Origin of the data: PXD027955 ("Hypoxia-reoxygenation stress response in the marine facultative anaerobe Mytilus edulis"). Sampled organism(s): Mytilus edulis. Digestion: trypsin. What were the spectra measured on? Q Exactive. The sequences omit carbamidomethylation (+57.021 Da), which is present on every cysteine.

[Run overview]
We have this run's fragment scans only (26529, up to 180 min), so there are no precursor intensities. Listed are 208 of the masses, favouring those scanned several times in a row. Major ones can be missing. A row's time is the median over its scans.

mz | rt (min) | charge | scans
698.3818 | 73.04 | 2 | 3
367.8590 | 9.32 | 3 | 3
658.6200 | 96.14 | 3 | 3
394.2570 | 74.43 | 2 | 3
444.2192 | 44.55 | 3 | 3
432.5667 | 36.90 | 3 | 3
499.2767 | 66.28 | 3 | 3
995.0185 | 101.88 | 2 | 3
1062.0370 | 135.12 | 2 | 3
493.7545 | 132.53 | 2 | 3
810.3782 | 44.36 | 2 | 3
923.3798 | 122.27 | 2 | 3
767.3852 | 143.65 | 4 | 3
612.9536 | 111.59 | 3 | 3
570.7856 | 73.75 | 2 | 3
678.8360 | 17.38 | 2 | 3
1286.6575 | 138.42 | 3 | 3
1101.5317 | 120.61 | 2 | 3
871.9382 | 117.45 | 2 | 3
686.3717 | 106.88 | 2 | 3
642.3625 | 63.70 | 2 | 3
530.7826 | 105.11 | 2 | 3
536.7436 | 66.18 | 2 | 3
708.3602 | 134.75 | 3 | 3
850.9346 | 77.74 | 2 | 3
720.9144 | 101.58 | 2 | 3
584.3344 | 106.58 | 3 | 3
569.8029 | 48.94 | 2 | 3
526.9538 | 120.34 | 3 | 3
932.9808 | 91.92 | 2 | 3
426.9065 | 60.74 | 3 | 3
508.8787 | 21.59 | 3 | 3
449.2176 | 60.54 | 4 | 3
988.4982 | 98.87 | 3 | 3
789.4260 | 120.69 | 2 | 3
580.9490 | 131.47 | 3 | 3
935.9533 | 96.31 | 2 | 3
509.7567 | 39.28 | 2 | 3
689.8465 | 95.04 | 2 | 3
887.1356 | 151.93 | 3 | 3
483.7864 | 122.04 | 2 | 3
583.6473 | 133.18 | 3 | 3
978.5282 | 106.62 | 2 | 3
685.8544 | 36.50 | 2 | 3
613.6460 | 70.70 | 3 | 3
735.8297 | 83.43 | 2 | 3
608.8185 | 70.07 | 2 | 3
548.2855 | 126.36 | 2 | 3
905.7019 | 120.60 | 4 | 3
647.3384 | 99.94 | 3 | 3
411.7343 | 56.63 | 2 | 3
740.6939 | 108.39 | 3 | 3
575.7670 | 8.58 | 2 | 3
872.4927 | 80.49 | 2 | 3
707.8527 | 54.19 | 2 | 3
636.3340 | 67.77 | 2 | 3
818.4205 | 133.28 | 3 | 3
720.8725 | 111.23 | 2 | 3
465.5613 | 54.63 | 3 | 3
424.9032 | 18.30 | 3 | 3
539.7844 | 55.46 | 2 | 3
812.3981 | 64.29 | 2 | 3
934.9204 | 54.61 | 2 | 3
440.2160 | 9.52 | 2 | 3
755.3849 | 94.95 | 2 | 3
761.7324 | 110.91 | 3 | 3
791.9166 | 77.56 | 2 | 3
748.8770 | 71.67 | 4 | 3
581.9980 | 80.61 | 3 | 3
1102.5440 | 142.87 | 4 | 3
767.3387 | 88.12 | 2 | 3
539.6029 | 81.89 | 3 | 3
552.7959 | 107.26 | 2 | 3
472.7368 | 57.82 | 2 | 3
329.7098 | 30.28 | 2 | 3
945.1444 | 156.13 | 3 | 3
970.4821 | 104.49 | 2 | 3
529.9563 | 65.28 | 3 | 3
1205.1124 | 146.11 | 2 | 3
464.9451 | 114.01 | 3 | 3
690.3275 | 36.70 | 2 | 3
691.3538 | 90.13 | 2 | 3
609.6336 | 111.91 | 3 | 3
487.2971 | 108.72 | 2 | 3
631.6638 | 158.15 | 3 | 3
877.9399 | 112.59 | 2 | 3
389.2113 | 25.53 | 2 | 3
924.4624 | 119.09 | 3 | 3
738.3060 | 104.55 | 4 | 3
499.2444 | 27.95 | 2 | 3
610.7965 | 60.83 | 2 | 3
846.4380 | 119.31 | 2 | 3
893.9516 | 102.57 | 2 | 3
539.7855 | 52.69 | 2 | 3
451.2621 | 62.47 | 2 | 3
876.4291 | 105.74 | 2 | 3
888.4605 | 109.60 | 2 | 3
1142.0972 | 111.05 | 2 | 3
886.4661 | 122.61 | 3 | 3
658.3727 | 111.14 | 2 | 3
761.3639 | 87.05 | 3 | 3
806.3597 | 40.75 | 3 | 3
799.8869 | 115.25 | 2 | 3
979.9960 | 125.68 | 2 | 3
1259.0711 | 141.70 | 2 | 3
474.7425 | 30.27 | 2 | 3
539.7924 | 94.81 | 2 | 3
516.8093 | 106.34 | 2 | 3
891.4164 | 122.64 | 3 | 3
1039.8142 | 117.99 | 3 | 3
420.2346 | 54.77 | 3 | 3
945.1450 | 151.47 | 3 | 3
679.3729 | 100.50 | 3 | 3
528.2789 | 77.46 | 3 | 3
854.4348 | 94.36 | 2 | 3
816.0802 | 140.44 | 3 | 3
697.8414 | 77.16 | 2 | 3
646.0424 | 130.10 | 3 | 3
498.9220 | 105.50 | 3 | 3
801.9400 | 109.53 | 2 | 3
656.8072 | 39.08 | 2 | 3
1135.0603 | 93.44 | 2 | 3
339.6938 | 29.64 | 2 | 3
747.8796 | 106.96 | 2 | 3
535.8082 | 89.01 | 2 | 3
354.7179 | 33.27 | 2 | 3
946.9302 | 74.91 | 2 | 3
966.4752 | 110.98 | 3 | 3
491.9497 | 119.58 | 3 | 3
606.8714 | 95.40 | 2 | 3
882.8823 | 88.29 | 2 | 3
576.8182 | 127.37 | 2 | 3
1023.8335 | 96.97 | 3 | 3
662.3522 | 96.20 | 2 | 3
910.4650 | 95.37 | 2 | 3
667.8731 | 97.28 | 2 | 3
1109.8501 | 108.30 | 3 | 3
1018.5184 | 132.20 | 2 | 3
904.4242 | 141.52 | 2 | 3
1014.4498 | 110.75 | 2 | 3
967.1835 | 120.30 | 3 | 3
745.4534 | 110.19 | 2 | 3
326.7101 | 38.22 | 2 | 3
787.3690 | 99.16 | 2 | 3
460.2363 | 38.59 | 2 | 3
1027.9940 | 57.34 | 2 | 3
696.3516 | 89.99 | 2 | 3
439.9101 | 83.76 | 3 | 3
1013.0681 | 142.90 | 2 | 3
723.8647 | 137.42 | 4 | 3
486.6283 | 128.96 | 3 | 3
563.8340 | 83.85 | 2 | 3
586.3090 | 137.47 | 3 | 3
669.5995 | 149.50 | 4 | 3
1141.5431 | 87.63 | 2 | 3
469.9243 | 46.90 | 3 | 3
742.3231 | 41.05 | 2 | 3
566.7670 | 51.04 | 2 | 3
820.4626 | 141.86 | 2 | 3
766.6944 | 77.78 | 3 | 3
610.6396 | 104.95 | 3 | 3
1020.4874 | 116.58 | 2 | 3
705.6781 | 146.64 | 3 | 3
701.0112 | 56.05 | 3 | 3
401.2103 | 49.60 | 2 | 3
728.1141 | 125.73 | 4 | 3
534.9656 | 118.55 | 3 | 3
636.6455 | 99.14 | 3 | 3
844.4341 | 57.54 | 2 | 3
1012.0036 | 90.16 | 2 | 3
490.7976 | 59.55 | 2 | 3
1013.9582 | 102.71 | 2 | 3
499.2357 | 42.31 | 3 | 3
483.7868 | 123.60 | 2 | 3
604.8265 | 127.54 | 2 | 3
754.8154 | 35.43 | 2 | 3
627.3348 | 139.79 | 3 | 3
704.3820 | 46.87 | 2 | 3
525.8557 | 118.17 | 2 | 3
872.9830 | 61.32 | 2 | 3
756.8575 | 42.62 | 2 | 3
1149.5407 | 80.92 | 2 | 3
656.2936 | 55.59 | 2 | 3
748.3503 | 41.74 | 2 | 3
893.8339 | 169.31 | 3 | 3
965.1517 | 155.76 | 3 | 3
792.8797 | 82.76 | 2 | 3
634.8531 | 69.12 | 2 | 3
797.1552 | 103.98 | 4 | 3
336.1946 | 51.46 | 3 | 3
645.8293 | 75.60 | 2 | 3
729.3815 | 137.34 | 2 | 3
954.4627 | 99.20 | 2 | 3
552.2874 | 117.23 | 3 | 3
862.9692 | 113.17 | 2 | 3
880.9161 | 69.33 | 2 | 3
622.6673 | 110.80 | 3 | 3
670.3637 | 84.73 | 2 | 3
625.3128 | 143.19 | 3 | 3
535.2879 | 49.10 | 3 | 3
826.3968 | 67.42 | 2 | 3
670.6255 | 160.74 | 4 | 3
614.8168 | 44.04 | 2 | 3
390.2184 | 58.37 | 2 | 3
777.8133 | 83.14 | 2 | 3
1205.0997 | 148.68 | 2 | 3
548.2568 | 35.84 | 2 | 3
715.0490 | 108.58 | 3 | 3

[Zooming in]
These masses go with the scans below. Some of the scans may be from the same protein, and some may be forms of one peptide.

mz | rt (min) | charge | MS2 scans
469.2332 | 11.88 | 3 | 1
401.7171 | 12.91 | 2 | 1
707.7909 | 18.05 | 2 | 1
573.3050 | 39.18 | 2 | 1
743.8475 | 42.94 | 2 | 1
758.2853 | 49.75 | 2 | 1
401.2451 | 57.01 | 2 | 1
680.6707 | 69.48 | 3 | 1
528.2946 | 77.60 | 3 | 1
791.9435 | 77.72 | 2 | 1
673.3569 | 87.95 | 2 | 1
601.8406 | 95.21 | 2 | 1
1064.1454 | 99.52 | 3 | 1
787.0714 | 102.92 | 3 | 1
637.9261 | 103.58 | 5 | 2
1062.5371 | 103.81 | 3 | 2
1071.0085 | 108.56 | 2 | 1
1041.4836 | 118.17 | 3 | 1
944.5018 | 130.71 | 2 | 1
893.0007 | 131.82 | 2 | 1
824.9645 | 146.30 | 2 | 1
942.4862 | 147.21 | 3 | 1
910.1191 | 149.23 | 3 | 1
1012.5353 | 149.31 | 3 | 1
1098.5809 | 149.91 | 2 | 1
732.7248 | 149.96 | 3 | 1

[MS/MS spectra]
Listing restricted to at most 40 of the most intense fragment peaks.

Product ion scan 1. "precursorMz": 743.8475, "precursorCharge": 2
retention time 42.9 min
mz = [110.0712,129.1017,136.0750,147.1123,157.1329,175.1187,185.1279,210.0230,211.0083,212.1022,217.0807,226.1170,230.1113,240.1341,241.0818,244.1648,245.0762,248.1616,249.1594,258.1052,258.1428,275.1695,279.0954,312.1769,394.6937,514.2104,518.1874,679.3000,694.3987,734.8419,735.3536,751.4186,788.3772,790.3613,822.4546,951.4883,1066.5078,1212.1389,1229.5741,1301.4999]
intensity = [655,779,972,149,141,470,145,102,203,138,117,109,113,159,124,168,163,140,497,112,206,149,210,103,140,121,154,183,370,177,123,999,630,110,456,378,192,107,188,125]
Assignments: y7 at 751.4186, immonium Y at 136.0750, immonium H at 110.0712, y1 at 175.1187, y8 at 822.4546, y9 at 951.4883, y6 at 694.3987, YD internal at 279.0954, y10 at 1066.5078, y11 at 1229.5741, precursor-H2O(2+) at 734.8419, DE internal at 245.0762, b4-H2O at 518.1874, b2-NH3 at 241.0818, DE-CO internal at 217.0807, a2 at 230.1113, b2 at 258.1052, AGP internal at 226.1170, y2 at 312.1769
Sequence: QEYDEAGPSVVHR
Reliability: confident, 99%
From: a variant or close relative of Actin (MEDL_45787, A0A8S3TTU5)

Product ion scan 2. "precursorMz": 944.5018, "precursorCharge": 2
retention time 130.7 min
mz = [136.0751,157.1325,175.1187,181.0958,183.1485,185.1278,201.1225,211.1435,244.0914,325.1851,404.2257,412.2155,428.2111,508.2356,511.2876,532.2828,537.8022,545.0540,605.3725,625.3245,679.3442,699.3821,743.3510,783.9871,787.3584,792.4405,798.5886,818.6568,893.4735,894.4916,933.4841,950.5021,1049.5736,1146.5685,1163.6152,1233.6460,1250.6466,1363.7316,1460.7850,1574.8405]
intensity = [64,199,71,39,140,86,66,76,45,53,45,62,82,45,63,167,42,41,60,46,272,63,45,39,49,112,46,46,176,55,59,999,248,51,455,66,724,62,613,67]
Assignments: y10 at 950.5021, y13 at 1250.6466, y15 at 1460.7850, y12 at 1163.6152, y7 at 679.3442, y11 at 1049.5736, a2 at 157.1325, y9 at 893.4735, y6 at 532.2828, PL-CO internal at 183.1485, y8 at 792.4405, b2 at 185.1278, b4 at 428.2111, PL internal at 211.1435, y1 at 175.1187, y16 at 1574.8405, LS internal at 201.1225, PLSNV internal at 511.2876, NPLS internal at 412.2155, y14 at 1363.7316, y10-NH3 at 933.4841, NPL internal at 325.1851, y4 at 404.2257, EN internal at 244.0914, b5-NH3 at 508.2356
Sequence: ALENPLSNVGTLFGAAGTR
Reliability: confident, 99%
From: Very long-chain specific acyl-CoA dehydrogenase, mitochondrial (MEDL_37717, A0A8S3T6B8)

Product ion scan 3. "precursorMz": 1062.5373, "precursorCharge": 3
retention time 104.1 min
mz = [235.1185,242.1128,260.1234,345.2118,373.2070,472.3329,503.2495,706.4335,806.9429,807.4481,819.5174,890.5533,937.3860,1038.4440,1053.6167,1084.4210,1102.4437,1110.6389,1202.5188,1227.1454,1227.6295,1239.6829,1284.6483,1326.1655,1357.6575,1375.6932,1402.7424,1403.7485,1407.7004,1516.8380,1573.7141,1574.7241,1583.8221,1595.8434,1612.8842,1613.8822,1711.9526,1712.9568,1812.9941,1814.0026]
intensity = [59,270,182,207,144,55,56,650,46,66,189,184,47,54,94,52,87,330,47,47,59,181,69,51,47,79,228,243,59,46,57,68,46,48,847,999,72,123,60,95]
Assignments: y14+i at 1613.8822, y14 at 1612.8842, y6 at 706.4335, y10 at 1110.6389, b3-H2O at 242.1128, y12+i at 1403.7485, y12 at 1402.7424, a4 at 345.2118, y7 at 819.5174, y8 at 890.5533, b3 at 260.1234, y11 at 1239.6829, b4 at 373.2070, y15+i at 1712.9568, y16+i at 1814.0026, y9 at 1053.6167, y15 at 1711.9526, b16+i at 1574.7241, y14(2+)+i at 807.4481, y16 at 1812.9941, PH internal at 235.1185, b16 at 1573.7141, PIYE internal at 503.2495, y14-NH3 at 1595.8434, y14(2+) at 806.9429
Sequence: TTGIVM(+15.99)DSGDGVSHTVPIYEGYALPHAILR
Reliability: possible, 40%
Not ruled out: another sequence or form (possible, 60%)
From: a variant or close relative of Actin (MEDL_45787, A0A8S3TTU5), if the peptide is right

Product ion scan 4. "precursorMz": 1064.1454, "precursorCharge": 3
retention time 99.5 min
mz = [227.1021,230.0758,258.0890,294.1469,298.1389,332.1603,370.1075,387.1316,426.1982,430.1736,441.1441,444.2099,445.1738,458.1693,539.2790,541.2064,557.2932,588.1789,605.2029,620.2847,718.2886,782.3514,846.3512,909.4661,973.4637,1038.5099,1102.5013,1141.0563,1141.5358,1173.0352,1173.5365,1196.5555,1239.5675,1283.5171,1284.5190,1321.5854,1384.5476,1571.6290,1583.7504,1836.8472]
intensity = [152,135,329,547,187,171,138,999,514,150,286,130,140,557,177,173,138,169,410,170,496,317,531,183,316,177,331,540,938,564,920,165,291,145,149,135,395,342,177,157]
Assignments: b3 at 387.1316, y21(2+)+i at 1173.5365, y21(2+) at 1173.0352, b4 at 458.1693, y2 at 294.1469, b7 at 846.3512, b6 at 718.2886, b5 at 605.2029, y9 at 1102.5013, b2 at 258.0890, b7-CH4SO at 782.3514, y8 at 973.4637, y10 at 1239.5675, PEA internal at 298.1389, y8-CH4SO at 909.4661, y14 at 1583.7504, y9-CH4SO at 1038.5099, b5-CH4SO at 541.2064, AM(+15.99)L internal at 332.1603, y10(2+) at 620.2847, y17-CH4SO at 1836.8472, PE internal at 227.1021, a4 at 430.1736, PEAM(+15.99) internal at 445.1738
Sequence: CPEAM(+15.99)LQPSFLGMESSGLHETTYNSIM(+15.99)K
Reliability: probable, 90%
From: Actin (MEDL_45787, A0A8S3TTU5)

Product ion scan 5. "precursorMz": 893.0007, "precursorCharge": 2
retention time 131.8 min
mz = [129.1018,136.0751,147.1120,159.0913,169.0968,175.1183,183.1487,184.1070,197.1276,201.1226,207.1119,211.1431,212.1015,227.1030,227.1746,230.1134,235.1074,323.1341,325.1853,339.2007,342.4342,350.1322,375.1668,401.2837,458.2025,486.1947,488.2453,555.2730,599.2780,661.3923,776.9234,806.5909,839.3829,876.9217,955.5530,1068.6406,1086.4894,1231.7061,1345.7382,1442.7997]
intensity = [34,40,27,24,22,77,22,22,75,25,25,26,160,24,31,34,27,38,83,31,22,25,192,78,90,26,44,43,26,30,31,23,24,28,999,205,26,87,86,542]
Assignments: y8 at 955.5530, y12 at 1442.7997, y9 at 1068.6406, PNY internal at 375.1668, PN internal at 212.1015, y10 at 1231.7061, y11 at 1345.7382, b3-H2O at 325.1853, y3 at 401.2837, y1 at 175.1183, b2-H2O at 197.1276, PNYL internal at 488.2453, PTLQD internal at 555.2730, immonium Y at 136.0751, TQ internal at 230.1134, y13-H2O(2+) at 776.9234, IL internal at 227.1746, LP internal at 211.1431, LP-CO internal at 183.1487, PN-CO internal at 184.1070
Sequence: LTQPNYLPTLQDILR
Reliability: confident, 99%
From: Guanine nucleotide-binding protein subunit alpha (MEDL_28336, A0A8S3S5V7)

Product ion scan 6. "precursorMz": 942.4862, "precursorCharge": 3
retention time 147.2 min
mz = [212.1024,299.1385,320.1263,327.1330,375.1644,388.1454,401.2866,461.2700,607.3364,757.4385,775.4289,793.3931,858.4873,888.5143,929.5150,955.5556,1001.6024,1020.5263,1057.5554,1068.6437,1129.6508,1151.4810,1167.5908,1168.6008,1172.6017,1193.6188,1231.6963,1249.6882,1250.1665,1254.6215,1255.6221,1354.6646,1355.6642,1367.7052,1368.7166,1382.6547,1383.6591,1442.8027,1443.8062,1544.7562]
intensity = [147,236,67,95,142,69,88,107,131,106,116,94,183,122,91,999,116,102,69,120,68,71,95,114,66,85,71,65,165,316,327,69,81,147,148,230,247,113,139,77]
Compared with scan 5, the neutral mass is about 1040.45 Da heavier. Shared peaks include that scan's y3, y8, y9 and y10.
Assignments: y8 at 955.5556, b10+i at 1255.6221, b10 at 1254.6215, b11+i at 1383.6591, a2 at 299.1385, b11 at 1382.6547, y7 at 858.4873, y21(2+) at 1250.1665, y12 at 1443.8062, y9 at 1068.6437, y17-NH3(2+) at 1020.5263, b2 at 327.1330, y3 at 401.2866, y20(2+) at 1193.6188, a11+i at 1355.6642, y10 at 1231.6963, a11 at 1354.6646
Sequence: YYLDDVDRLTQPN(+0.98)YLPTLQDILR
Reliability: possible, 60%
Not ruled out: YYLDDVDRLTQ(+0.98)PNYLPTLQDILR (unlikely, 15%); another sequence or form (unlikely, 25%)
From: Guanine nucleotide-binding protein subunit alpha (MEDL_28336, A0A8S3S5V7), if the peptide is right

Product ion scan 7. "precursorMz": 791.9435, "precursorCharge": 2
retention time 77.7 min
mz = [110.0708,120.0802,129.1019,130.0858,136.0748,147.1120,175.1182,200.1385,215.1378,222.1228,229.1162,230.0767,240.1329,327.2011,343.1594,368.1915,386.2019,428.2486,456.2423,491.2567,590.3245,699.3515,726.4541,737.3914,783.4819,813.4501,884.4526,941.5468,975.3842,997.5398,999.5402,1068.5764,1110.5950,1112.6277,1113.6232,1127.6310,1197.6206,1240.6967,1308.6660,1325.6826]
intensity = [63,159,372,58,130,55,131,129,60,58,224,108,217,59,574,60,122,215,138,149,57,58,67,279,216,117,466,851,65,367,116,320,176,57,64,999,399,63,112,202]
Assignments: y11 at 1127.6310, y10 at 941.5468, b3 at 343.1594, y1-H2O at 129.1019, b2 at 229.1162, y8 at 783.4819, a4 at 428.2486, y11-NH3 at 1110.5950, b4 at 456.2423, DN internal at 230.0767, y7 at 726.4541, y12 at 1240.6967, y1-NH3 at 130.0858, b6 at 699.3515, y1 at 147.1120
Sequence: LDNIWGTGGGIRPVK
Reliability: probable, 90%
From: Programmed cell death protein 4 (MEDL_41534, A0A8S3T5C1)
Probably mixed in: EKQEAIFFVAGTSR/2 at m/z 791.91, with y1 at 175.1182, b3 at 386.2019, y5 at 491.2567, y6 at 590.3245, y7 at 737.3914, y8 at 884.4526, y9 at 997.5398, y10 at 1068.5764, y11 at 1197.6206, y12 at 1325.6826

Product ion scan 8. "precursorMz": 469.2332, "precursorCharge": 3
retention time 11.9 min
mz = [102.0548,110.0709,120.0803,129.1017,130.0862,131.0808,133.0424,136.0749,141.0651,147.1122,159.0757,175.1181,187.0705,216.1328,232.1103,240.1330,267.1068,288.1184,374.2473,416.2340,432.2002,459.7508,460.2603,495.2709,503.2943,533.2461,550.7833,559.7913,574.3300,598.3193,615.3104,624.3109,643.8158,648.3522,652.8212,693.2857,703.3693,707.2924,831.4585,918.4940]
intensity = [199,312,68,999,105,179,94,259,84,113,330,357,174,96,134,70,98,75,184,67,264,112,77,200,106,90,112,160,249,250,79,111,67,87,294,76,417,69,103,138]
Assignments: y6 at 703.3693, y1 at 175.1181, b2 at 159.0757, y12(2+) at 652.8212, y5 at 574.3300, y9(2+) at 495.2709, immonium E at 102.0548, y3 at 374.2473, a2 at 131.0808, GE internal at 187.0705, y10(2+) at 559.7913, y8 at 918.4940, y8(2+) at 459.7508, y10-H2O(2+) at 550.7833, y11(2+) at 624.3109, y4 at 503.2943, y7 at 831.4585, SK internal at 216.1328, b2-H2O at 141.0651, y11-H2O(2+) at 615.3104, b3 at 288.1184, y7(2+) at 416.2340, y12-H2O(2+) at 643.8158
Sequence: TGEEASKEAEAKR
Reliability: confident, 99%
From: Eukaryotic translation initiation factor 3 subunit C (MEDL_54855, A0A8S3UKB2)

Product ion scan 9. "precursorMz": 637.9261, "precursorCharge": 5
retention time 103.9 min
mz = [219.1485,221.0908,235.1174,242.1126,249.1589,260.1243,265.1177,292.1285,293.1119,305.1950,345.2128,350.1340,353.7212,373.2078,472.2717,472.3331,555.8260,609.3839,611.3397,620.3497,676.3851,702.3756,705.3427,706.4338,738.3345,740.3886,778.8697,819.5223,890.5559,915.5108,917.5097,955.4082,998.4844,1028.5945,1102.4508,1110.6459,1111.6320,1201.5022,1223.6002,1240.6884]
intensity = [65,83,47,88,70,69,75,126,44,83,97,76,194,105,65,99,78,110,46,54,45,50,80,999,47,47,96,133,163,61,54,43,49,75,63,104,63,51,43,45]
Assignments: y6 at 706.4338, y6(2+) at 353.7212, y8 at 890.5559, y7 at 819.5223, GYA internal at 292.1285, y5 at 609.3839, b4 at 373.2078, y10 at 1110.6459, y6-NH3(2+) at 345.2128, b3-H2O at 242.1126, GY internal at 221.0908, y5(2+) at 305.1950, y10(2+) at 555.8260, YEG internal at 350.1340, YE-CO internal at 265.1177, b3 at 260.1243, b5 at 472.2717, y11(2+) at 620.3497, PH internal at 235.1174, y11-H2O(2+) at 611.3397, YE internal at 293.1119
Sequence: TTGIVM(+15.99)DSGDGVSHTVPIYEGYALPHAILR
Reliability: unlikely, 35%
Not ruled out: another sequence or form (likely, 65%)
From: a variant or close relative of Actin (MEDL_45787, A0A8S3TTU5), if the peptide is right

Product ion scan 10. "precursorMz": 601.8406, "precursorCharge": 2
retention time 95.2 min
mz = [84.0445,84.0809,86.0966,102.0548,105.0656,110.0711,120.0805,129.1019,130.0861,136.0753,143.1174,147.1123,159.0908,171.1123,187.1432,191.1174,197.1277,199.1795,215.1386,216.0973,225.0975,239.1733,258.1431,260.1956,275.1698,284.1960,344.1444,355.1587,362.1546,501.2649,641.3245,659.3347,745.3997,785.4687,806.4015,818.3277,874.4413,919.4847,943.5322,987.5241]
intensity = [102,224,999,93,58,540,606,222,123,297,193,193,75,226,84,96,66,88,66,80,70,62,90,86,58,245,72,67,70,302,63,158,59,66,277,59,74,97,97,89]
Assignments: immonium L/I at 86.0966, immonium F at 120.0805, y4 at 501.2649, y7 at 806.4015, b3 at 284.1960, b2 at 171.1123, immonium K-NH3 at 84.0809, y1-H2O at 129.1019, a2 at 143.1174, y1 at 147.1123, y6 at 659.3347, y1-NH3 at 130.0861, immonium E-H2O at 84.0445, y8 at 919.4847, immonium E at 102.0548, y2-NH3 at 258.1431, PEQ internal at 355.1587, y6-H2O at 641.3245, y2 at 275.1698
Sequence: GILLFGTPEQK
Reliability: confident, 99%
From: Very long-chain specific acyl-CoA dehydrogenase, mitochondrial (MEDL_37717, A0A8S3T6B8)

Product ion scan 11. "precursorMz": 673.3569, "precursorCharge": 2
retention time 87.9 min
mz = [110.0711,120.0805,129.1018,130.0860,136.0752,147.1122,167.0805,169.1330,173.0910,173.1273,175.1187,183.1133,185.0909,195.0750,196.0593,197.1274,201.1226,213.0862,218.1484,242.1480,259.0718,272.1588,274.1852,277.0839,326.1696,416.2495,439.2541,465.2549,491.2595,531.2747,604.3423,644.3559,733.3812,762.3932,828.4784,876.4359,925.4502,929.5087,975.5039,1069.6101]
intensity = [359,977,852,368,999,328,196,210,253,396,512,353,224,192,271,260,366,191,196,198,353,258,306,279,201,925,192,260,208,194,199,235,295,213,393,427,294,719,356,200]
Assignments: y4 at 416.2495, y1-H2O at 129.1018, y8 at 828.4784, y1-NH3 at 130.0860, y2-NH3 at 201.1226, b2-H2O at 259.0718, y1 at 147.1122, b2 at 277.0839, y6 at 644.3559, b3-CH4SO at 326.1696, y10 at 1069.6101, y2 at 218.1484, y5 at 531.2747, LIDP internal at 439.2541, b2-CH4SO at 213.0862
Sequence: EM(+15.99)LQALIDPTAK
Reliability: confident, 99%
From: Very long-chain specific acyl-CoA dehydrogenase, mitochondrial (MEDL_37717, A0A8S3T6B8)

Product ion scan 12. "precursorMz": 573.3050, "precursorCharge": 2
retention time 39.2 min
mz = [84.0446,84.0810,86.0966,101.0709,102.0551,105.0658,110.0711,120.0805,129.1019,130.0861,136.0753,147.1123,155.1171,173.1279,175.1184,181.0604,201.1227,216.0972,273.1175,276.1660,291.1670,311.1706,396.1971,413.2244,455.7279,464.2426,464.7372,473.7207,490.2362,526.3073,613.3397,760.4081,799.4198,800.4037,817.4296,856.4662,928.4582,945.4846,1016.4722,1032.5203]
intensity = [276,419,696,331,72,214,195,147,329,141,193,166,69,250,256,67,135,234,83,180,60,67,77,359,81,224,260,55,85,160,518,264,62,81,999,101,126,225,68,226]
Assignments: y7 at 817.4296, immonium L/I at 86.0966, y5 at 613.3397, y3 at 413.2244, immonium Q at 101.0709, immonium Q-NH3 at 84.0446, y6 at 760.4081, y8-NH3(2+) at 464.7372, y1 at 175.1184, a2 at 173.1279, SQ internal at 216.0972, y9 at 1032.5203, y8 at 945.4846, y8-H2O(2+) at 464.2426, immonium H at 110.0711, y2 at 276.1660, y4 at 526.3073, immonium F at 120.0805, b2 at 201.1227, y8-NH3 at 928.4582, SQG internal at 273.1175, y7-NH3 at 800.4037, y3-NH3 at 396.1971, b3-H2O at 311.1706, y7-H2O at 799.4198
Sequence: LSQGFSIHTR
Reliability: confident, 99%
From: Proteasome subunit beta (MEDL_14740, A0A8S3QZD1)

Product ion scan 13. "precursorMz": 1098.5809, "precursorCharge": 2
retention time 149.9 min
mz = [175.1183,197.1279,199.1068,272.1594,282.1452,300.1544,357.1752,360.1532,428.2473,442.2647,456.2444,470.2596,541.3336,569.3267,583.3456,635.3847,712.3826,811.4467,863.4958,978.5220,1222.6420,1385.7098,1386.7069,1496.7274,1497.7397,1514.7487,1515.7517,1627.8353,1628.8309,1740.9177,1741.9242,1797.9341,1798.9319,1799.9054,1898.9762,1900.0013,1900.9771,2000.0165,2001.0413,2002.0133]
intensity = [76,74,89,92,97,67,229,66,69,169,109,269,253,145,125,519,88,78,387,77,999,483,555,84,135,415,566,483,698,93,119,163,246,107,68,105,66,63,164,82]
Assignments: y10 at 1222.6420, y13+i at 1628.8309, y12+i at 1515.7517, y11+i at 1386.7069, y5 at 635.3847, y11 at 1385.7098, y13 at 1627.8353, y12 at 1514.7487, y7 at 863.4958, PTTGI internal at 470.2596, a6 at 541.3336, y15+i at 1798.9319, PTTG internal at 357.1752, y15 at 1797.9341, b6 at 569.3267, y12-H2O+i at 1497.7397, PTTGII internal at 583.3456, y14+i at 1741.9242, b5 at 456.2444, PTT-H2O internal at 282.1452, y14 at 1740.9177, TGI internal at 272.1594, PT internal at 199.1068, y12-H2O at 1496.7274, b8 at 811.4467, y8 at 978.5220, y1 at 175.1183, b2 at 197.1279, a5 at 428.2473, y16 at 1898.9762, PTT internal at 300.1544, PFD internal at 360.1532, y17 at 2000.0165
Sequence: VPTTGIIEYPFDLDSIIFR
Reliability: confident, 99%
From: Guanine nucleotide-binding protein subunit alpha (MEDL_28336, A0A8S3S5V7)

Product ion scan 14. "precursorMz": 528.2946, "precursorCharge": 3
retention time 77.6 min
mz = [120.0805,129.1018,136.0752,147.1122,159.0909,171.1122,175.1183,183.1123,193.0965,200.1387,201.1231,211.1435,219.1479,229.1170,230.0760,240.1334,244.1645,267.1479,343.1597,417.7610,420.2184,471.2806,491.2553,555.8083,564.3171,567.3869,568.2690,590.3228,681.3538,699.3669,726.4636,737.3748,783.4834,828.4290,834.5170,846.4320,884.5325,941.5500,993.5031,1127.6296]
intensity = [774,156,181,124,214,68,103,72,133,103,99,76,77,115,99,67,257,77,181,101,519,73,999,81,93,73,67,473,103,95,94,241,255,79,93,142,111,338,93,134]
The same neutral mass as scan 7, in a different charge state and at about the same time. The peaks in common include that scan's b2, b3, y1, y7, y8, y10 and y11.
Assignments: y10 at 941.5500, y8 at 783.4834, immonium W at 159.0909, b3 at 343.1597, y1-H2O at 129.1018, y11 at 1127.6296, y1 at 147.1122, b2 at 229.1170, y9 at 884.5325, a2 at 201.1231, y7 at 726.4636, y11(2+) at 564.3171, y11-NH3(2+) at 555.8083, y10(2+) at 471.2806
Sequence: LDNIWGTGGGIRPVK
Reliability: confident, 98%
From: Programmed cell death protein 4 (MEDL_41534, A0A8S3T5C1)
Probably mixed in: EKQEAIFFVAGTSR/3 at m/z 528.28, with y1 at 175.1183, y4 at 420.2184, y5 at 491.2553, y6 at 590.3228, b6 at 699.3669, b7 at 846.4320, b8 at 993.5031

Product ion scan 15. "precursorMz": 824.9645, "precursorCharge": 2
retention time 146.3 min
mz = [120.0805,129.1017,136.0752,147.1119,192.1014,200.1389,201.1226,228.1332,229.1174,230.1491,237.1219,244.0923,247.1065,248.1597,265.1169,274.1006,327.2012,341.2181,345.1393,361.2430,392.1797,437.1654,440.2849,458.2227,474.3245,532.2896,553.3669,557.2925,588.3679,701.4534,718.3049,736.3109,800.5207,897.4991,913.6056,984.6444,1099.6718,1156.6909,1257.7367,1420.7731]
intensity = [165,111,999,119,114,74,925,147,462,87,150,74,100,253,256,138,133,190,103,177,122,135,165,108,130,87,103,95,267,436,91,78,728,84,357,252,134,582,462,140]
Assignments: immonium Y at 136.0752, a2 at 201.1226, y7 at 800.5207, y11 at 1156.6909, y12 at 1257.7367, b2 at 229.1174, y6 at 701.4534, y8 at 913.6056, y5 at 588.3679, YT internal at 265.1169, y2 at 248.1597, y9 at 984.6444, LNL internal at 341.2181, y3 at 361.2430, IVLN internal at 440.2849, YT-CO internal at 237.1219, LN internal at 228.1332, TGD internal at 274.1006, YTGD internal at 437.1654, y10 at 1099.6718, VLN internal at 327.2012, y4 at 474.3245, b3 at 392.1797, y1 at 147.1119, y1-H2O at 129.1017, TGDA internal at 345.1393, YT-H2O internal at 247.1065, b7-H2O at 718.3049, y2-H2O at 230.1491, b7 at 736.3109, LN-CO internal at 200.1389, GDA internal at 244.0923
Sequence: DIYTGDAIVLNLITK
Reliability: confident, 99%
From: Proteasome subunit beta (MEDL_14740, A0A8S3QZD1)

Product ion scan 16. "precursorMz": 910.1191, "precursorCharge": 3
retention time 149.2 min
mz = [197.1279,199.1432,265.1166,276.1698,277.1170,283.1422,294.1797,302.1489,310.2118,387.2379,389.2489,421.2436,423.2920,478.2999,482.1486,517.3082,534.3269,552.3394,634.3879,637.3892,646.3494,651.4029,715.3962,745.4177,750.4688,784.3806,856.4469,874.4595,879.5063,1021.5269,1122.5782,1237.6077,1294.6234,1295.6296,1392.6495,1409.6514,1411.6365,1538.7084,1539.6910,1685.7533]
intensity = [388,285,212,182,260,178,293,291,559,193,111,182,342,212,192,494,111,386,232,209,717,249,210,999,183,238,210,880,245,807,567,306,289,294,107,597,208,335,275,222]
Assignments: y6 at 745.4177, y7 at 874.4595, y8 at 1021.5269, y5 at 646.3494, y12 at 1409.6514, y9 at 1122.5782, PVL internal at 310.2118, y4 at 517.3082, PV internal at 197.1279, PVLLE internal at 552.3394, PVLL internal at 423.2920, y10 at 1237.6077, y11+i at 1295.6296, y11 at 1294.6234, b2 at 199.1432, FE internal at 277.1170, y14 at 1685.7533, PVLLEY internal at 715.3962, y7-H2O at 856.4469, b6 at 637.3892, b7 at 750.4688, y3 at 389.2489
Sequence: VVEPVLLEYFEN(+0.98)GDTFEVEQTLR selected as M+1
Reliability: probable, 90%
From: Programmed cell death protein 4 (MEDL_41534, A0A8S3T5C1)

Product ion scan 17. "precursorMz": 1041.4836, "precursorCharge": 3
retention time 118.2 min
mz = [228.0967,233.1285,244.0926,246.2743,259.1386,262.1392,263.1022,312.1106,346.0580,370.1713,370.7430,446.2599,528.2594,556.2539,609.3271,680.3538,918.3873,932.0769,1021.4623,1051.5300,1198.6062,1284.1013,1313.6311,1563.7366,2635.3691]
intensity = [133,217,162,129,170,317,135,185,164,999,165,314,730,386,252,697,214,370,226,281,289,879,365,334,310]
Assignments: none made
Sequence: unknown

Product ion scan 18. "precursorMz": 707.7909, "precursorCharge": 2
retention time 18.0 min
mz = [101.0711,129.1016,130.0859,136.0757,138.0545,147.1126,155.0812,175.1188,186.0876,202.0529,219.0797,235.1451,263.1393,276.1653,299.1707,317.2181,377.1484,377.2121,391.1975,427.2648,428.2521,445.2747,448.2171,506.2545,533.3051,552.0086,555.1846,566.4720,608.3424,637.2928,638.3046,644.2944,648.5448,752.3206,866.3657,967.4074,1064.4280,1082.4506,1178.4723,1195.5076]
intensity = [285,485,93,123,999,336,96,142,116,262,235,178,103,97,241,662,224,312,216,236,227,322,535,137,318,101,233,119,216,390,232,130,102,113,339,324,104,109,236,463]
Assignments: none made
Sequence: no peptide assigned

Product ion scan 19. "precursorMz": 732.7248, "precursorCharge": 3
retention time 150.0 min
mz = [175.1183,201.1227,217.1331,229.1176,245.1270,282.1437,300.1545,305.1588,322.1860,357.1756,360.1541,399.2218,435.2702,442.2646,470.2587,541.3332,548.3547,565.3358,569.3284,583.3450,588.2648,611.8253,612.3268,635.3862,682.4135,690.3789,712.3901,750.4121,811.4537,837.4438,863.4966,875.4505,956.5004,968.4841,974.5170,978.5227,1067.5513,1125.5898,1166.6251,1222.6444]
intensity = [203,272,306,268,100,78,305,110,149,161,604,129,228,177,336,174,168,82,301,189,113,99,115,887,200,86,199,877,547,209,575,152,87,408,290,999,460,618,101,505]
Same neutral mass as scan 13, at another charge and at about the same time. Shared peaks include that scan's b6, b8, y1, y5, y7, y8 and y10.
Assignments: y8 at 978.5227, y5 at 635.3862, y6 at 750.4121, y9 at 1125.5898, PFD internal at 360.1541, y7 at 863.4966, b8 at 811.4537, y10 at 1222.6444, PTTGI internal at 470.2587, PF-CO internal at 217.1331, PTT internal at 300.1545, b6 at 569.3284, b9 at 974.5170, SI internal at 201.1227, DL internal at 229.1176, y3 at 435.2702, y1 at 175.1183, b7 at 682.4135, PTTGII internal at 583.3450, a6 at 541.3332, y4 at 548.3547, PTTG internal at 357.1756, y2 at 322.1860, b4 at 399.2218, y10(2+)+i at 612.3268, PFDLD internal at 588.2648, y2-NH3 at 305.1588, PF internal at 245.1270, y10(2+) at 611.8253, b9-H2O at 956.5004, PTT-H2O internal at 282.1437
Sequence: VPTTGIIEYPFDLDSIIFR
Reliability: confident, 99%
From: Guanine nucleotide-binding protein subunit alpha (MEDL_28336, A0A8S3S5V7)

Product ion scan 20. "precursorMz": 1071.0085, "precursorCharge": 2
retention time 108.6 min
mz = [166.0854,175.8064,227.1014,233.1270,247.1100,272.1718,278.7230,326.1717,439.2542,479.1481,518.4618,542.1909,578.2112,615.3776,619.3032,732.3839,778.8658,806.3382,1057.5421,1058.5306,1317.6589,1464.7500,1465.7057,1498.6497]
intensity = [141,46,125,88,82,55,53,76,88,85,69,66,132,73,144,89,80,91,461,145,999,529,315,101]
Assignments: y11 at 1317.6589, y12 at 1464.7500, y9 at 1057.5421, y5 at 619.3032, b5 at 578.2112, PE internal at 227.1014, b7-H2O at 806.3382, y6 at 732.3839, PEVL internal at 439.2542, b2 at 247.1100, PEV internal at 326.1717
Sequence: VM(+15.99)SDEVFPYPEVLTNEQK
Reliability: probable, 90%
From: Very long-chain specific acyl-CoA dehydrogenase, mitochondrial (MEDL_37717, A0A8S3T6B8)

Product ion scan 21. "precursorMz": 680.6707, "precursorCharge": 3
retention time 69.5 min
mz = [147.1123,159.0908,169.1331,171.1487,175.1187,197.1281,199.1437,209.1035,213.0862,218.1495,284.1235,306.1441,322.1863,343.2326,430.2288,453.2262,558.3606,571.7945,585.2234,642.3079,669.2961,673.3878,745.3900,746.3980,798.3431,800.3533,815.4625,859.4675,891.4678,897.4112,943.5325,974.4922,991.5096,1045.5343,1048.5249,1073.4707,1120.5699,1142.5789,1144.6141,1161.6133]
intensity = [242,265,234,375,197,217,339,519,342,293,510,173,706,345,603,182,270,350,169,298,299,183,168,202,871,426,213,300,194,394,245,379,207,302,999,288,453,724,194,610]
Assignments: none made
Sequence: not identified
Some peaks fit a peptide that may have been co-isolated: AHLMSEEVPADWDSKPVK/3 at m/z 680.33, with y1 at 147.1123, b2 at 209.1035, b3 at 322.1863, y3 at 343.2326, b4 at 453.2262, y5 at 558.3606, y6 at 673.3878, b7 at 798.3431, y7 at 859.4675, b8 at 897.4112, y8 at 974.4922, y9 at 1045.5343, y10 at 1142.5789

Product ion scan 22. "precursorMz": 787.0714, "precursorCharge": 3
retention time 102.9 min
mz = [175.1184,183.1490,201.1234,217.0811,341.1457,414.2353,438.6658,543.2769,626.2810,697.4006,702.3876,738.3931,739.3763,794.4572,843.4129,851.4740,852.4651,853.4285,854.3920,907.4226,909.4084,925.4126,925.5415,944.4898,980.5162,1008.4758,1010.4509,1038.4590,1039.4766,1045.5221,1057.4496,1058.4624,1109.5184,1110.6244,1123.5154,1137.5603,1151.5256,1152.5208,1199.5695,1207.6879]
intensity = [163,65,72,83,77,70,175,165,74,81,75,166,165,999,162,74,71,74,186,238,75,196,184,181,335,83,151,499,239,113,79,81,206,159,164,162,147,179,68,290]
Assignments: none made
Sequence: unknown

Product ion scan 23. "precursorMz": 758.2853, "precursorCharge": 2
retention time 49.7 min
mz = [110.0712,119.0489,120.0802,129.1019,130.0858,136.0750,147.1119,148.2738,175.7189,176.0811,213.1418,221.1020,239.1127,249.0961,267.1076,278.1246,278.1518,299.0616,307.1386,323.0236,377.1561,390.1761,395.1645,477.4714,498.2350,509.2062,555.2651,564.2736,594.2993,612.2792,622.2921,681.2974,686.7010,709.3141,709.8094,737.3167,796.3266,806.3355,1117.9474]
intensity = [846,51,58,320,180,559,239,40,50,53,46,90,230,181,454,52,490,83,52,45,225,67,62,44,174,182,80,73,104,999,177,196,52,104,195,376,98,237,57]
Assignments: none made
Sequence: no peptide assigned

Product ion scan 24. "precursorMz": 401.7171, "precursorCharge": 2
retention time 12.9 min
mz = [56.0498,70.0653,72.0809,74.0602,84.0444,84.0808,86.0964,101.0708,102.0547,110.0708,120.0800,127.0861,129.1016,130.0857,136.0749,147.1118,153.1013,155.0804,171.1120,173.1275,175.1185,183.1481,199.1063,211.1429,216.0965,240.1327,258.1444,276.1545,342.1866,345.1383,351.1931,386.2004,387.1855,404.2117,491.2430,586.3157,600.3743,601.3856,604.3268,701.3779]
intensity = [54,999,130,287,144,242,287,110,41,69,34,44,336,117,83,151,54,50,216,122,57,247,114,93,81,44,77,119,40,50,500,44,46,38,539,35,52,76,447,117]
Assignments: immonium P at 70.0653, y4 at 491.2430, y6(2+) at 351.1931, y5 at 604.3268, y1-H2O at 129.1016, a1 at 74.0602, immonium L/I at 86.0964, PL-CO internal at 183.1481, immonium K-NH3 at 84.0808, a2 at 171.1120, y1 at 147.1118, immonium E-H2O at 84.0444, y2 at 276.1545, y6 at 701.3779, y1-NH3 at 130.0857, b2 at 199.1063, immonium Q at 101.0708, PL internal at 211.1429, SQ internal at 216.0965, y2-H2O at 258.1444, SQE internal at 345.1383, y3-NH3 at 387.1855, y3-H2O at 386.2004, immonium E at 102.0547, y6-H2O(2+) at 342.1866, y3 at 404.2117, y5-H2O at 586.3157
Sequence: TPLSQEK
Reliability: confident, 99%
From: Proteasome subunit beta (MEDL_14740, A0A8S3QZD1)

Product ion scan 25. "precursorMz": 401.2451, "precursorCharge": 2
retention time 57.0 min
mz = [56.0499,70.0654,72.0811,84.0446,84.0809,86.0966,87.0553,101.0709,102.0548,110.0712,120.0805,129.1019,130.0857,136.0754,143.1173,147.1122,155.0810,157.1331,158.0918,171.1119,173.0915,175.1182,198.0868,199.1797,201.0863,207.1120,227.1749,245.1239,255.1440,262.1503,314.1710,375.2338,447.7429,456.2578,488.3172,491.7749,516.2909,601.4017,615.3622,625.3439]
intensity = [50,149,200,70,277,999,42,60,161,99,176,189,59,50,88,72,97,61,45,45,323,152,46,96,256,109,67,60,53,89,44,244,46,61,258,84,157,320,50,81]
Assignments: immonium L/I at 86.0966, a2 at 173.0915, y5 at 601.4017, y4 at 488.3172, b2 at 201.0863, y3 at 375.2338, immonium E at 102.0548, y1 at 175.1182, LL-CO internal at 199.1797, y2 at 262.1503, immonium E-H2O at 84.0446, LL internal at 227.1749, y2-NH3 at 245.1239, y1-NH3 at 158.0918, b3 at 314.1710
Sequence: AELLLSR
Reliability: confident, 98%
From: Programmed cell death protein 4 (MEDL_41534, A0A8S3T5C1)

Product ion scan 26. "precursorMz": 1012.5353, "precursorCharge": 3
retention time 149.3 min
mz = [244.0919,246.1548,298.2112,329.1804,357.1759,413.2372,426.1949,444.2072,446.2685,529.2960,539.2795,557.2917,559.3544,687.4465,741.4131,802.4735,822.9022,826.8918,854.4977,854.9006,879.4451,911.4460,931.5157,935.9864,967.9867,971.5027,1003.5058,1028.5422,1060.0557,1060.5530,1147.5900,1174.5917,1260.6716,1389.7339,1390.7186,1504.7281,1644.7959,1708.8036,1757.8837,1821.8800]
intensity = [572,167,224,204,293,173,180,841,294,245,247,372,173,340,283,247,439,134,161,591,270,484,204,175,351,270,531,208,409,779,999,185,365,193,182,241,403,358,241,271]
Assignments: none made
Sequence: no peptide assigned

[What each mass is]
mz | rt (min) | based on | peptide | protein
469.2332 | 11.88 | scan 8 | TGEEASKEAEAKR | Eukaryotic translation initiation factor 3 subunit C (A0A8S3UKB2)
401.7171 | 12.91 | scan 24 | TPLSQEK | Proteasome subunit beta (A0A8S3QZD1)
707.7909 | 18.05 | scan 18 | not assigned | -
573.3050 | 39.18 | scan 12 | LSQGFSIHTR | Proteasome subunit beta (A0A8S3QZD1)
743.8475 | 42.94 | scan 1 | QEYDEAGPSVVHR | a variant or close relative of Actin (A0A8S3TTU5)
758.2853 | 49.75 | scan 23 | not assigned | -
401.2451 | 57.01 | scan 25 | AELLLSR | Programmed cell death protein 4 (A0A8S3T5C1)
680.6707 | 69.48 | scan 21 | not assigned | -
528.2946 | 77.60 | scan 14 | LDNIWGTGGGIRPVK | Programmed cell death protein 4 (A0A8S3T5C1)
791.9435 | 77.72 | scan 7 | LDNIWGTGGGIRPVK | Programmed cell death protein 4 (A0A8S3T5C1)
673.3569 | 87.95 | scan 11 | EM(+15.99)LQALIDPTAK | Very long-chain specific acyl-CoA dehydrogenase, mitochondrial (A0A8S3T6B8)
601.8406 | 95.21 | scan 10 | GILLFGTPEQK | Very long-chain specific acyl-CoA dehydrogenase, mitochondrial (A0A8S3T6B8)
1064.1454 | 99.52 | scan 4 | CPEAM(+15.99)LQPSFLGMESSGLHETTYNSIM(+15.99)K | Actin (A0A8S3TTU5)
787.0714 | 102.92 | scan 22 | not assigned | -
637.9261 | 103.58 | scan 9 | TTGIVM(+15.99)DSGDGVSHTVPIYEGYALPHAILR (only a guess) | a variant or close relative of Actin (A0A8S3TTU5), if the peptide is right
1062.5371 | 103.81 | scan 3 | TTGIVM(+15.99)DSGDGVSHTVPIYEGYALPHAILR (only a guess) | a variant or close relative of Actin (A0A8S3TTU5), if the peptide is right
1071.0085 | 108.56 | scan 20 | VM(+15.99)SDEVFPYPEVLTNEQK | Very long-chain specific acyl-CoA dehydrogenase, mitochondrial (A0A8S3T6B8)
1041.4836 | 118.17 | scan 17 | not assigned | -
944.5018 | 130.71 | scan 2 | ALENPLSNVGTLFGAAGTR | Very long-chain specific acyl-CoA dehydrogenase, mitochondrial (A0A8S3T6B8)
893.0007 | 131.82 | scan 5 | LTQPNYLPTLQDILR | Guanine nucleotide-binding protein subunit alpha (A0A8S3S5V7)
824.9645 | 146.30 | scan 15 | DIYTGDAIVLNLITK | Proteasome subunit beta (A0A8S3QZD1)
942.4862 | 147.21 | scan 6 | YYLDDVDRLTQPN(+0.98)YLPTLQDILR (uncertain) | Guanine nucleotide-binding protein subunit alpha (A0A8S3S5V7), if the peptide is right
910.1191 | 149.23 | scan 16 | VVEPVLLEYFEN(+0.98)GDTFEVEQTLR selected as M+1 | Programmed cell death protein 4 (A0A8S3T5C1)
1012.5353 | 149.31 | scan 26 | not assigned | -
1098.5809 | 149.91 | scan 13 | VPTTGIIEYPFDLDSIIFR | Guanine nucleotide-binding protein subunit alpha (A0A8S3S5V7)
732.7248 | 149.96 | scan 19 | VPTTGIIEYPFDLDSIIFR | Guanine nucleotide-binding protein subunit alpha (A0A8S3S5V7)

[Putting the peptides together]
- Scans 1 and 4: 2 peptides of Actin (MEDL_45787, A0A8S3TTU5) or of its close relatives. Scans 3 and 9 may belong here too.
- Scans 2, 10, 11 and 20: 4 peptides of Very long-chain specific acyl-CoA dehydrogenase, mitochondrial (MEDL_37717, A0A8S3T6B8). These scans cover residues 77-106, 183-193 and 485-503 of its 649 residues.
- Scans 5, 13 and 19: 2 peptides of Guanine nucleotide-binding protein subunit alpha (MEDL_28336, A0A8S3S5V7). These scans cover residues 163-177 and 180-198 of its 367 residues. Scan 6 may belong here too.
- Scans 7, 14, 16 and 25: 3 peptides of Programmed cell death protein 4 (MEDL_41534, A0A8S3T5C1). These scans cover residues 201-223, 333-339 and 346-360 of its 524 residues.
- Scans 12, 15 and 24: 3 peptides of Proteasome subunit beta (MEDL_14740, A0A8S3QZD1). These scans cover residues 49-58, 184-190 and 206-220 of its 233 residues.